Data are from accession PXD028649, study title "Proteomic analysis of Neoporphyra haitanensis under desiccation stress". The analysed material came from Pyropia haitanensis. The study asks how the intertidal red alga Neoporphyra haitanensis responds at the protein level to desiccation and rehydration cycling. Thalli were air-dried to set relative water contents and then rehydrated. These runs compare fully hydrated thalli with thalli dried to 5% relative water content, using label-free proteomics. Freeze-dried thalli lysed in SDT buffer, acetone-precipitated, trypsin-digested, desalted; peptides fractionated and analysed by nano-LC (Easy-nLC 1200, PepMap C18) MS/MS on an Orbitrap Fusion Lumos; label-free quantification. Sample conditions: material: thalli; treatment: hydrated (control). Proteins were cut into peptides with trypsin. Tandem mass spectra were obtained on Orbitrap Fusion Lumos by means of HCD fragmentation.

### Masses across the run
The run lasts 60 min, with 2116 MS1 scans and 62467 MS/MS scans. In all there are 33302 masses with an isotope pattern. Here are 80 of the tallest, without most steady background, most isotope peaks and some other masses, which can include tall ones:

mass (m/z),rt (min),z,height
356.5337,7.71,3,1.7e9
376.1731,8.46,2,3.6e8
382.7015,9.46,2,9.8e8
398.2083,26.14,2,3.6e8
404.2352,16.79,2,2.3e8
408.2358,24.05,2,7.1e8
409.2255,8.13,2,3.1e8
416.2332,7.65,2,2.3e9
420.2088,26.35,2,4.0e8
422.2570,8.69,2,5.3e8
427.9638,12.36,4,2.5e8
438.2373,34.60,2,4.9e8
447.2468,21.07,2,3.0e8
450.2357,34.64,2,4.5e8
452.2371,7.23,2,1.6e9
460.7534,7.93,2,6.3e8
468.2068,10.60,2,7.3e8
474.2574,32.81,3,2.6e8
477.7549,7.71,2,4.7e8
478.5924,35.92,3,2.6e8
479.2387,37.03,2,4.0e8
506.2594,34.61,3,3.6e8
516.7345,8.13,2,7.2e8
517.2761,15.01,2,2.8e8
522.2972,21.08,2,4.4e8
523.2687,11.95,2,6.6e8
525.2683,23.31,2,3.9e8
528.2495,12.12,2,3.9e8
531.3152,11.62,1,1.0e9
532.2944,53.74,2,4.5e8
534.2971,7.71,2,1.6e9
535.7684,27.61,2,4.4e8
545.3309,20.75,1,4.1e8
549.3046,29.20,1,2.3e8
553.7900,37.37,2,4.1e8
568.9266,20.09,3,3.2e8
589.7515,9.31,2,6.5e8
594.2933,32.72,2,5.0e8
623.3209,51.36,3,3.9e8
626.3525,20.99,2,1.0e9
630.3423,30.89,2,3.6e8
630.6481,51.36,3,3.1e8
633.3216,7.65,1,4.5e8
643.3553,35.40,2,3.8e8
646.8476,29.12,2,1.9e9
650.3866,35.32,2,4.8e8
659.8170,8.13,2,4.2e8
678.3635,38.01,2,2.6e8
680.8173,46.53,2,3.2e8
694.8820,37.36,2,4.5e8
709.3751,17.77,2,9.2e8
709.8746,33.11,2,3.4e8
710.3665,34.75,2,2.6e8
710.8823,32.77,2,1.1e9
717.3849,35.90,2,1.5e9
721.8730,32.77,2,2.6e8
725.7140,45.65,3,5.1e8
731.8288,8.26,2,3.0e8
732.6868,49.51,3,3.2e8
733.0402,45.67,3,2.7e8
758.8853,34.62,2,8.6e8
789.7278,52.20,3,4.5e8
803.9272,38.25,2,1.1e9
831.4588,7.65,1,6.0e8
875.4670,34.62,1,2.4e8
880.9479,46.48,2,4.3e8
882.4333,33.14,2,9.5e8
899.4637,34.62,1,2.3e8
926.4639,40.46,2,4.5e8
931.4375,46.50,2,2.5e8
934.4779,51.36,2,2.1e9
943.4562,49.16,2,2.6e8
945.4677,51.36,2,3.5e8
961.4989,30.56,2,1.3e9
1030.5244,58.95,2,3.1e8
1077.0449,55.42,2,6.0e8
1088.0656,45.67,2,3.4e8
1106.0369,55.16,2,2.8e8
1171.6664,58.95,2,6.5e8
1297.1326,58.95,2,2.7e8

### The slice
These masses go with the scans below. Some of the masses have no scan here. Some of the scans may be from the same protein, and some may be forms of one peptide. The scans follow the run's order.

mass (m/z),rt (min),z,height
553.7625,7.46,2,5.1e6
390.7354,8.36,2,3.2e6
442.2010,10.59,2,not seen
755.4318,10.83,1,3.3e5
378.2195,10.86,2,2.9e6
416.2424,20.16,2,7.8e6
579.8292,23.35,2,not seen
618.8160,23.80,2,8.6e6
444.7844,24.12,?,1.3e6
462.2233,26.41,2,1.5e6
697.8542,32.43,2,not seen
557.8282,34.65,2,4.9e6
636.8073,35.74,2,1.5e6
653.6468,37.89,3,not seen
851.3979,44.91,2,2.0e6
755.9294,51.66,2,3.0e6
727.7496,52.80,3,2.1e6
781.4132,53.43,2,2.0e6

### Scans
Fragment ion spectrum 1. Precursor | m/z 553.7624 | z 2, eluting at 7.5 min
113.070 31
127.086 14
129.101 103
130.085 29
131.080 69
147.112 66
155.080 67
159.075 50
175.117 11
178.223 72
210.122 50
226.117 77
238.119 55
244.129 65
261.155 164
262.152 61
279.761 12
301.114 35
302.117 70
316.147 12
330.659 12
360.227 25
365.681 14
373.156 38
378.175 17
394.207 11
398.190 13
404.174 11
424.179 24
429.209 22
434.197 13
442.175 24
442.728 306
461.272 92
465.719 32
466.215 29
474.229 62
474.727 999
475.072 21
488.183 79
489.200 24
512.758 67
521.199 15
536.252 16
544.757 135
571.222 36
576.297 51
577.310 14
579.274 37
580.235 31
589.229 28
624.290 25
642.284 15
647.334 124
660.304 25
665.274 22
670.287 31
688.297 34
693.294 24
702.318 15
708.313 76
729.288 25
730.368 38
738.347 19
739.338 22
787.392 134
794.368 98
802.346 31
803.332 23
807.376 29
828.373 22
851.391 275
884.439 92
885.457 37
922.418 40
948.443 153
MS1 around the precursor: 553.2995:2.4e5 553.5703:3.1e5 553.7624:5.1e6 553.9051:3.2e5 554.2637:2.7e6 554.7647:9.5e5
Peptide call: GTPGM[+15.9949]ADTVNK
Probability: 99%
Fragment assignments: 127.09 (internal-PG-28), 129.10 (y1-18), 130.09 (y1-17), 131.08 (a2), 147.11 (y1), 155.08 (internal-PG), 159.08 (b2), 238.12 (b3-18), 244.13 (y2-17), 261.16 (y2), 302.12 (internal-PGM[+15.9949]), 316.15 (internal-DTV), 360.23 (y3), 373.16 (internal-PGM[+15.9949]A), 442.18 (b5-18), 442.73 (y9-64^2+), 461.27 (y4), 465.72 (y9-18^2+), 466.22 (y9-17^2+), 474.73 (y9^2+), 488.18 (internal-PGM[+15.9949]AD), 544.76 (precursor-18^2+), 576.30 (y5), 589.23 (internal-PGM[+15.9949]ADT), 647.33 (y6), 729.29 (b8-18), 730.37 (y7-64), 787.39 (y8-64), 794.37 (y7), 851.39 (y8), 884.44 (y9-64), 948.44 (y9)

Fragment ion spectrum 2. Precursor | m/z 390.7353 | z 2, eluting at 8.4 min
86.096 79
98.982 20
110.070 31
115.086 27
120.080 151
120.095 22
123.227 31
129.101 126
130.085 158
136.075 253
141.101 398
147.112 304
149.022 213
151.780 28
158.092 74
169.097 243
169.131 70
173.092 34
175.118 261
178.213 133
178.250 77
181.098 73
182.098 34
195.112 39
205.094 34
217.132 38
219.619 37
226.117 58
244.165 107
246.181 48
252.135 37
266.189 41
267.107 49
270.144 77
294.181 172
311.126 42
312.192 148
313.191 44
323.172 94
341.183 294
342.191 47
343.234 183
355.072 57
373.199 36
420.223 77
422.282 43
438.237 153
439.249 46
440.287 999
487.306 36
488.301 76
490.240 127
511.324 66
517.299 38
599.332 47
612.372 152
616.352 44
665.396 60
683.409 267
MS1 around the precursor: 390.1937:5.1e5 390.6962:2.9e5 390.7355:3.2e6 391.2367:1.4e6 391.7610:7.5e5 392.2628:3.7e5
Peptide call: PATAPPVK
Probability: 90%
Fragment assignments: 129.10 (y1-18), 130.09 (y1-17), 141.10 (a2), 147.11 (y1), 169.10 (b2), 173.09 (internal-AT), 195.11 (internal-PP), 246.18 (y2), 252.14 (b3-18), 270.14 (b3), 294.18 (internal-PPV), 323.17 (b4-18), 341.18 (b4), 343.23 (y3), 420.22 (b5-18), 438.24 (b5), 440.29 (y4), 511.32 (y5), 612.37 (y6), 665.40 (y7-18), 683.41 (y7)

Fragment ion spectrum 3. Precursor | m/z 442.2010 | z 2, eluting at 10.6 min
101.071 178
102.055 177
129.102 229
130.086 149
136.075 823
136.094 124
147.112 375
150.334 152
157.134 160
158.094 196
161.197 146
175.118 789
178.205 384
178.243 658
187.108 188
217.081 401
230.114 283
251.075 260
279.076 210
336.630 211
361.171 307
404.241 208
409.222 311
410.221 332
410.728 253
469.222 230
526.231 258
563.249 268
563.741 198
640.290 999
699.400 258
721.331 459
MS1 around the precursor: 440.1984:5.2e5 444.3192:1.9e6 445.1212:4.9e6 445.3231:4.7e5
Peptide call: not identified

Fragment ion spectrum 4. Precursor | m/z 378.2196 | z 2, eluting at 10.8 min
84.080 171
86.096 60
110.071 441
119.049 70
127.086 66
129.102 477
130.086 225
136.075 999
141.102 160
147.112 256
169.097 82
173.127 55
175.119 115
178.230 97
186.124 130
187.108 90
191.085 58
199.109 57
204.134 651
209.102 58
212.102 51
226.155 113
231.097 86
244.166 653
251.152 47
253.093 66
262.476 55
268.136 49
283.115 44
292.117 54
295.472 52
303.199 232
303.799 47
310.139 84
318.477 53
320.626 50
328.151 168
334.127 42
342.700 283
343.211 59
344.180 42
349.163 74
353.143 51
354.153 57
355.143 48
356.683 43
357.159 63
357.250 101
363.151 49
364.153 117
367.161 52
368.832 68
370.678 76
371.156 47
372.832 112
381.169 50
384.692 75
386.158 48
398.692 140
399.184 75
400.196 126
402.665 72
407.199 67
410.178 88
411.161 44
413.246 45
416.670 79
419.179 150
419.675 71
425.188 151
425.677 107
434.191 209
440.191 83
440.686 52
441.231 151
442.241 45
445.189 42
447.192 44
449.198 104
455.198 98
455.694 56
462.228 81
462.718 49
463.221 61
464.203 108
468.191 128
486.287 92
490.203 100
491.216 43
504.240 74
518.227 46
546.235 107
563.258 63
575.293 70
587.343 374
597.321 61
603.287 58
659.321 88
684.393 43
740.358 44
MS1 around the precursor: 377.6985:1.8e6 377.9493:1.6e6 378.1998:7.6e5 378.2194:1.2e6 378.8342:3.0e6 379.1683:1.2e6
Peptide call: APTELPK
Probability: 98%
Fragment assignments: 84.08 (K-17 immonium), 86.10 (L/I immonium), 129.10 (y1-18), 130.09 (y1-17), 141.10 (a2), 147.11 (y1), 169.10 (b2), 226.16 (y2-18), 244.17 (y2), 310.14 (internal-PTE-18), 328.15 (internal-PTE), 342.70 (y6^2+), 344.18 (internal-TEL), 357.25 (y3), 399.18 (b4), 441.23 (internal-PTEL), 587.34 (y5), 684.39 (y6)

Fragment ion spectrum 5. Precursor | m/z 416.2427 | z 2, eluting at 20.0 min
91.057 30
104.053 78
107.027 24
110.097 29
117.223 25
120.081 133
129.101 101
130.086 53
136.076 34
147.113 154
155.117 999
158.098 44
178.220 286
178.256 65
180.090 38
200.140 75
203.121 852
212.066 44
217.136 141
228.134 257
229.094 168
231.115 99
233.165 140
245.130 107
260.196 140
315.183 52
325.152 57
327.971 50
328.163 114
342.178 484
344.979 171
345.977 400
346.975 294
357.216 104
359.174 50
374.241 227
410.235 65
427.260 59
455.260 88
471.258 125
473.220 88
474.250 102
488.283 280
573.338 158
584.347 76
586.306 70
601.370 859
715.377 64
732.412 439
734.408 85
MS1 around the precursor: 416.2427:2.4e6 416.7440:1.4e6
Peptide call: VMLNNLK
Probability: 98%
Fragment assignments: 104.05 (M immonium), 129.10 (y1-18), 130.09 (y1-17), 147.11 (y1), 200.14 (internal-LN-28), 203.12 (a2), 217.14 (internal-ML-28), 228.13 (internal-LN), 229.09 (internal-NN), 231.12 (b2), 245.13 (internal-ML), 260.20 (y2), 342.18 (internal-LNN), 357.22 (y3-17), 359.17 (internal-MLN), 374.24 (y3), 455.26 (internal-LNNL), 471.26 (y4-17), 473.22 (internal-MLNN), 488.28 (y4), 584.35 (y5-17), 601.37 (y5), 715.38 (y6-17), 732.41 (y6)

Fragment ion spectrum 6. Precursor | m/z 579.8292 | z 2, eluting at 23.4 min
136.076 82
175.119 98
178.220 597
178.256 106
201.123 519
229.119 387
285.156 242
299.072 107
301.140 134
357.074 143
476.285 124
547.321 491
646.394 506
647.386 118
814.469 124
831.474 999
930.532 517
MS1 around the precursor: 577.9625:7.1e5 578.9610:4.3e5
Peptide call: EVVGQVASTIR
Probability: 99%
Fragment assignments: 175.12 (y1), 201.12 (a2), 229.12 (b2), 285.16 (internal-VGQ), 476.29 (y4), 547.32 (y5), 646.39 (y6), 831.47 (y8), 930.53 (y9)

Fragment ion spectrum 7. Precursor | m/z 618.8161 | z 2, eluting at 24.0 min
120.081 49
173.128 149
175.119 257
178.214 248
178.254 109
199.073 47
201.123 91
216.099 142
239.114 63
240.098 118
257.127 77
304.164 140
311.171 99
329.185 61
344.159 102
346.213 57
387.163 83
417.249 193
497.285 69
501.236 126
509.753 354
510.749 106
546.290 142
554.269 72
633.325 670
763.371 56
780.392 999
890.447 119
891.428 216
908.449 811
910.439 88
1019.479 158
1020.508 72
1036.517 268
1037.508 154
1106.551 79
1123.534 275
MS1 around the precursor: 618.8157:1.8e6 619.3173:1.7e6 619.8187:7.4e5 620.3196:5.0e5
Peptide call: LSQQFSEIER
Probability: 99%
Fragment assignments: 120.08 (F immonium), 173.13 (a2), 175.12 (y1), 201.12 (b2), 216.10 (internal-SQ), 257.13 (internal-QQ), 304.16 (y2), 311.17 (b3-18), 329.19 (b3), 344.16 (internal-SQQ), 417.25 (y3), 509.75 (y8-18^2+), 546.29 (y4), 633.33 (y5), 763.37 (y6-17), 780.39 (y6), 890.45 (y7-18), 891.43 (y7-17), 908.45 (y7), 1019.48 (y8-17), 1036.52 (y8), 1123.53 (y9)

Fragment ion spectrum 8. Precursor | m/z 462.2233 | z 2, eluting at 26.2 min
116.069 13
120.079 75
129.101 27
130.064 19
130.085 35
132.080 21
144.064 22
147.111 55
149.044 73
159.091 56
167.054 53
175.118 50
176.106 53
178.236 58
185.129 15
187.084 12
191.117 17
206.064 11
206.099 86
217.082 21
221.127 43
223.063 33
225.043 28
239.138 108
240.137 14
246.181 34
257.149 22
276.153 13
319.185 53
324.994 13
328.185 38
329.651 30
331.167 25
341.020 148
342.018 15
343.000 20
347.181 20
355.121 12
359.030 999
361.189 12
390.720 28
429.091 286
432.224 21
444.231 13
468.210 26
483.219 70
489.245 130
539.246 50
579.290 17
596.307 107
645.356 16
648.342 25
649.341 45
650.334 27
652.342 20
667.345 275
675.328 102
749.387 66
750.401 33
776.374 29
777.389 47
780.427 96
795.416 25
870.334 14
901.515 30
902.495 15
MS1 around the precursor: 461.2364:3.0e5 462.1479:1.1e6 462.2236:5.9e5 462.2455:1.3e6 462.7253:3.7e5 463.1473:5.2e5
Peptide call: FTWGAADR
Probability: 90%
Fragment assignments: 120.08 (F immonium), 159.09 (W immonium), 175.12 (y1), 221.13 (a2), 329.65 (y6-17^2+), 361.19 (y3), 432.22 (y4), 489.25 (y5), 675.33 (y6), 776.37 (y7)

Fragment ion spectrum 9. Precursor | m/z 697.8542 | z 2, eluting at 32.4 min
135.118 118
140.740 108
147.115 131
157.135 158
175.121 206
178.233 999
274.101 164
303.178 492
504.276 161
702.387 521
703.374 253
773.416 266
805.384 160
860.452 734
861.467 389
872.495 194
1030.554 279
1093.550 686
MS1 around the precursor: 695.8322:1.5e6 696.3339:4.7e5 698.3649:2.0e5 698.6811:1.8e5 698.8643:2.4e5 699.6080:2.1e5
Peptide call: FSEGLSAPTLTDR as its M+1 isotope
Probability: 99%
Fragment assignments: 175.12 (y1), 504.28 (y4), 702.39 (y6), 773.42 (y7), 860.45 (y8), 1030.55 (y10)

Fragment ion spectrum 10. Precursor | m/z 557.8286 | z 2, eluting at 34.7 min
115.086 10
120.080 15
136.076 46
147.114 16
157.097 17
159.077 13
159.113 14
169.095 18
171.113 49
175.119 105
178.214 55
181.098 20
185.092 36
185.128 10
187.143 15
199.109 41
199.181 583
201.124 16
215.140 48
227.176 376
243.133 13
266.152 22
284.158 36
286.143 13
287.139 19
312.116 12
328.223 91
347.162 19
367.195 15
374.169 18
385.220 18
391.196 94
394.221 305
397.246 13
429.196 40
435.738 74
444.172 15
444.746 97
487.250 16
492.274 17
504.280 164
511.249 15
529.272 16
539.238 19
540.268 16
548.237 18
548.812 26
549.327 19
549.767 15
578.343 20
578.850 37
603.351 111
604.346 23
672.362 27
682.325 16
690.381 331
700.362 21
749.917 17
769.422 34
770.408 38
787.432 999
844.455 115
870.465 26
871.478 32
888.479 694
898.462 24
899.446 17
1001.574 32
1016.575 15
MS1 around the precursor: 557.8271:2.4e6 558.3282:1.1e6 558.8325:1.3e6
Peptide call: LITPSVLSER
Probability: 99%
Fragment assignments: 157.10 (internal-PS-28), 171.11 (internal-TP-28), 175.12 (y1), 181.10 (internal-TP-18), 185.09 (internal-PS), 187.14 (internal-IT-28), 199.11 (internal-TP), 199.18 (a2), 201.12 (internal-LS), 215.14 (internal-IT), 227.18 (b2), 286.14 (internal-TPS), 287.14 (y2-17), 328.22 (b3), 374.17 (y3-17), 385.22 (y7-18^2+), 391.20 (y3), 394.22 (y7^2+), 397.25 (internal-PSVL), 435.74 (y8-18^2+), 444.75 (y8^2+), 487.25 (y4-17), 492.27 (y9-18^2+), 504.28 (y4), 548.81 (precursor-18^2+), 603.35 (y5), 672.36 (y6-18), 690.38 (y6), 769.42 (y7-18), 770.41 (y7-17), 787.43 (y7), 870.47 (y8-18), 888.48 (y8), 1001.57 (y9)

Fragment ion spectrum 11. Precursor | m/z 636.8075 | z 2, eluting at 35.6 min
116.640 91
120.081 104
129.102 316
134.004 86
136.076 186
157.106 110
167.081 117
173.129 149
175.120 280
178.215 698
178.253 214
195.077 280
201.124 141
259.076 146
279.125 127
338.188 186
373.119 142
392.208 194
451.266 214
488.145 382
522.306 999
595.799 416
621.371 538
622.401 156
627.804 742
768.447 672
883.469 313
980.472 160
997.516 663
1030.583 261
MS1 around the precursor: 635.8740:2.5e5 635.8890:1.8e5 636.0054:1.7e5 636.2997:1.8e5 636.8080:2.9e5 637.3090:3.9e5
Peptide call: QM[+15.9949]NDFVALYR
Probability: 99%
Fragment assignments: 120.08 (F immonium), 136.08 (Y immonium), 175.12 (y1), 259.08 (b2-17), 338.19 (y2), 373.12 (b3-17), 451.27 (y3), 488.15 (b4-17), 522.31 (y4), 621.37 (y5), 627.80 (precursor-18^2+), 768.45 (y6), 883.47 (y7), 980.47 (y8-17), 997.52 (y8)

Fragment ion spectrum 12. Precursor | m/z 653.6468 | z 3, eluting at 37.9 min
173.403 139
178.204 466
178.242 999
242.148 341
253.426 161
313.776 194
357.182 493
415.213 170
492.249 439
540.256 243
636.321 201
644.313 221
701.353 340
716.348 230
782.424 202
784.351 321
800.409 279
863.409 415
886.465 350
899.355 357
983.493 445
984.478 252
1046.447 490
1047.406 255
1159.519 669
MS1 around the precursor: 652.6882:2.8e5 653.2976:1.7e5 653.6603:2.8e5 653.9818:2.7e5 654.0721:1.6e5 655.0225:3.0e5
Peptide call: EKSENLVLFDEDTYEK
Probability: 90%
Fragment assignments: 540.26 (y4), 644.31 (b11-17^2+), 701.35 (b6), 784.35 (y6), 800.41 (b7), 899.36 (y7), 1046.45 (y8), 1159.52 (y9)

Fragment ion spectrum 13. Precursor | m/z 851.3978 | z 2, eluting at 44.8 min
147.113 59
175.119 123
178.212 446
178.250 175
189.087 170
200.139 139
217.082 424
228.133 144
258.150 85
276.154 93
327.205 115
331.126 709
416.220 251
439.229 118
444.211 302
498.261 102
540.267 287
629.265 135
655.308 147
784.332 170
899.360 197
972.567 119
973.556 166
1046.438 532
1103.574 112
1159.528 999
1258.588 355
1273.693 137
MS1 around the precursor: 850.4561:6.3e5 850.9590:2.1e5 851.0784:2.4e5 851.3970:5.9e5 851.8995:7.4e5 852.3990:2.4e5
Relative to scan 12, the neutral mass is about 257.14 Da lighter. Shared peaks include that scan's y4, y7, y8 and y9. Moved by the same mass: that scan's b6 to 444.21 (b4 here).
Peptide call: SENLVLFDEDTYEK
Probability: 99%
Fragment assignments: 147.11 (y1), 189.09 (a2), 200.14 (internal-NL-28), 217.08 (b2), 228.13 (internal-NL), 258.15 (y2-18), 276.15 (y2), 327.21 (internal-NLV), 331.13 (b3), 444.21 (b4), 540.27 (y4), 784.33 (y6), 899.36 (y7), 1046.44 (y8), 1159.53 (y9), 1258.59 (y10)

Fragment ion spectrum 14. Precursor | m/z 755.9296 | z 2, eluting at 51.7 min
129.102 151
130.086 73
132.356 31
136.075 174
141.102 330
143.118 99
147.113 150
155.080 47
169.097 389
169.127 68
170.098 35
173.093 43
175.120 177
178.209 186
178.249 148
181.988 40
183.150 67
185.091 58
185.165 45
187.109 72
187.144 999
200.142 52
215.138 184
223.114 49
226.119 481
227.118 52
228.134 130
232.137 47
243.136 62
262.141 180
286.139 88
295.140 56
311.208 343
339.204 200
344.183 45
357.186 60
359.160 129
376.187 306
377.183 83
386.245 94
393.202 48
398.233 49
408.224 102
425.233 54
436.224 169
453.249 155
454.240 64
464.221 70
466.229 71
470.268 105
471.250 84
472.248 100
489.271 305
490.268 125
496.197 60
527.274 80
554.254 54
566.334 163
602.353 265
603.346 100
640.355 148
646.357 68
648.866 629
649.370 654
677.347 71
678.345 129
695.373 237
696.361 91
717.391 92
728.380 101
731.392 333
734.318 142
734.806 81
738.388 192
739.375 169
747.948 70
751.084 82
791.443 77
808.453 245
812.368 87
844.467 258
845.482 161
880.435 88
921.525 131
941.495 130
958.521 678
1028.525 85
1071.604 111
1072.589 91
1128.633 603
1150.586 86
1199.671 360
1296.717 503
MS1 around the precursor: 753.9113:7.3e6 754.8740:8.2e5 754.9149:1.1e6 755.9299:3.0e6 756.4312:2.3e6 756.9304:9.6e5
Peptide call: TLPAGINLEILNDK
Probability: 99%
Fragment assignments: 129.10 (y1-18), 130.09 (y1-17), 141.10 (internal-PA-28), 147.11 (y1), 169.10 (internal-PA), 170.10 (internal-PA iso1), 187.14 (a2), 200.14 (internal-IN-28), 215.14 (b2), 226.12 (internal-PAG), 228.13 (internal-IN), 243.14 (internal-LE), 262.14 (y2), 339.20 (internal-LPAG), 359.16 (y3-17), 376.19 (y3), 453.25 (internal-PAGIN), 471.25 (y4-18), 472.25 (y4-17), 489.27 (y4), 566.33 (internal-PAGINL), 602.35 (y5), 640.36 (y12-17^2+), 648.87 (y12^2+), 649.37 (b7-18), 731.39 (y6), 844.47 (y7), 941.50 (y8-17), 958.52 (y8), 1071.60 (y9), 1128.63 (y10), 1199.67 (y11), 1296.72 (y12)

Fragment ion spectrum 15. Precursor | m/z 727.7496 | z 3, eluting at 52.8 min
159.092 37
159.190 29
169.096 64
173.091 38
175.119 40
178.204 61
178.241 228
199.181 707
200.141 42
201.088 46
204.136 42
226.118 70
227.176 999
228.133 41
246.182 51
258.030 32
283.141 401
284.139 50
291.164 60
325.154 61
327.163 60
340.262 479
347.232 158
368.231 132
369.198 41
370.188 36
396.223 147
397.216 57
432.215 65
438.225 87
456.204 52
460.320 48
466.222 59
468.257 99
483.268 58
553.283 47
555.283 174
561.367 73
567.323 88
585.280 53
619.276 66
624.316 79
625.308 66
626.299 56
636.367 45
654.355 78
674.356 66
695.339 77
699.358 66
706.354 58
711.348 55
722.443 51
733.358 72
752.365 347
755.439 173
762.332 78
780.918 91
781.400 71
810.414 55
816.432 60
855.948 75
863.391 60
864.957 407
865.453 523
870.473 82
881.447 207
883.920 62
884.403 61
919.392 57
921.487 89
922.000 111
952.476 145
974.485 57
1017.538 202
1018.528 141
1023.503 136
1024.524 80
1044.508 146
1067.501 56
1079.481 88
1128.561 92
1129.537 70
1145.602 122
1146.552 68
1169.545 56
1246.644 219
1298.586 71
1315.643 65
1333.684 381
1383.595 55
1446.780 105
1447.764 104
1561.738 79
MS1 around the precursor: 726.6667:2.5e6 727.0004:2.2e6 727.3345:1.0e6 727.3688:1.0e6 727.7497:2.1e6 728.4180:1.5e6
Peptide call: IILLPANLSTQFDGHTITVK
Probability: 99%
Fragment assignments: 199.18 (a2), 227.18 (b2), 246.18 (y2), 283.14 (internal-PAN), 340.26 (b3), 347.23 (y3), 460.32 (y4), 561.37 (y5), 755.44 (y7), 780.92 (y14^2+), 816.43 (y15^2+), 855.95 (y16-18^2+), 864.96 (y16^2+), 865.45 (y16^2+ iso1), 870.47 (y8), 921.49 (y17^2+), 1017.54 (y9), 1128.56 (y10-17), 1145.60 (y10), 1246.64 (y11), 1315.64 (y12-18), 1333.68 (y12), 1446.78 (y13)

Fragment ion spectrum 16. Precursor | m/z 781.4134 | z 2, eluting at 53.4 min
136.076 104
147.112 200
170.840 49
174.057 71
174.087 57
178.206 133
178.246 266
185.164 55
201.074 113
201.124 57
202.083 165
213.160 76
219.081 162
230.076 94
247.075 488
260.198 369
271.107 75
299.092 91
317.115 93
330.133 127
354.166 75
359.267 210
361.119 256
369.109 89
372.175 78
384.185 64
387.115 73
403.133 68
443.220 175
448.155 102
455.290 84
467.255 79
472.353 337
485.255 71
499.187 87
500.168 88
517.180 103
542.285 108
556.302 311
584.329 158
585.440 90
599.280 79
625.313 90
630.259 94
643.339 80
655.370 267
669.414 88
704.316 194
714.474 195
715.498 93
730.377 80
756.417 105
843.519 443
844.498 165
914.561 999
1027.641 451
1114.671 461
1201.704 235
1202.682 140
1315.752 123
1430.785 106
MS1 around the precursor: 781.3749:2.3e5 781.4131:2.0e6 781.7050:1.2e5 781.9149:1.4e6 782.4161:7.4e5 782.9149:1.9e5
Peptide call: MDNSSLAEEILVIK
Probability: 99%
Fragment assignments: 147.11 (y1), 174.09 (internal-NS-28), 185.16 (internal-LV-28), 201.12 (internal-SL), 202.08 (internal-NS), 213.16 (internal-LV), 219.08 (a2), 230.08 (internal-DN), 247.08 (b2), 260.20 (y2), 330.13 (internal-AEE), 354.17 (internal-EEI-18), 359.27 (y3), 361.12 (b3), 372.18 (internal-EEI), 448.16 (b4), 455.29 (internal-EILV), 472.35 (y4), 517.18 (b5-18), 585.44 (y5), 630.26 (b6-18), 714.47 (y6), 843.52 (y7), 914.56 (y8), 1027.64 (y9), 1114.67 (y10), 1201.70 (y11), 1315.75 (y12), 1430.79 (y13)

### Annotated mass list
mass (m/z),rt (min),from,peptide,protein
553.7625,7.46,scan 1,GTPGM[+15.9949]ADTVNK,Uncharacterized protein (A0ACC3BRX8)
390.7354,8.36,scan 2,PATAPPVK,-
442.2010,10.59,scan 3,not assigned,-
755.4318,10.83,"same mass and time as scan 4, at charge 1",APTELPK,Uncharacterized protein (A0ACC3C255)
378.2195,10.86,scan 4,APTELPK,Uncharacterized protein (A0ACC3C255)
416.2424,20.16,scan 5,VMLNNLK,Uncharacterized protein (A0ACC3BRX8)
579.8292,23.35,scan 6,EVVGQVASTIR,rpl6
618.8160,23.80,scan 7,LSQQFSEIER,Uncharacterized protein (A0ACC3BRX8)
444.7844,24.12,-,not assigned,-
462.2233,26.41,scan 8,FTWGAADR,Uncharacterized protein (A0ACC3C255)
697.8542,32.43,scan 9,FSEGLSAPTLTDR as its M+1 isotope,Trehalose-6-phosphate synthase (U3GP00)
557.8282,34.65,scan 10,LITPSVLSER,Uncharacterized protein (A0ACC3C999)
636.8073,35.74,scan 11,QM[+15.9949]NDFVALYR,Uncharacterized protein (A0ACC3BRX8)
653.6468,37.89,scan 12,EKSENLVLFDEDTYEK,Uncharacterized protein (A0ACC3C999)
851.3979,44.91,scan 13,SENLVLFDEDTYEK,Uncharacterized protein (A0ACC3C999)
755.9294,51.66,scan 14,TLPAGINLEILNDK,rpl6
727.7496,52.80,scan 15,IILLPANLSTQFDGHTITVK,rpl6
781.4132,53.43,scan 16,MDNSSLAEEILVIK,rpl29

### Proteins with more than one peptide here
- Scans 1, 5, 7 and 11: 4 peptides of Uncharacterized protein (I4F81_003352, A0ACC3BRX8, Pyropia yezoensis). These scans cover residues 156-162, 170-180, 184-193 and 235-244 of its 250 residues.
- Scans 4 and 8: 2 peptides of Uncharacterized protein (I4F81_006759, A0ACC3C255, Pyropia yezoensis). These scans cover residues 41-47 and 298-305 of its 767 residues.
- Scans 6, 14 and 15: 3 peptides of Large ribosomal subunit protein uL6c (rpl6, M9PQZ1, Pyropia haitanensis). These scans cover residues 8-27, 36-49 and 139-149 of its 180 residues.
- Scans 10, 12 and 13: 3 peptides of Uncharacterized protein (I4F81_008887, A0ACC3C999, Pyropia yezoensis). These scans cover residues 30-45 and 55-64 of its 103 residues.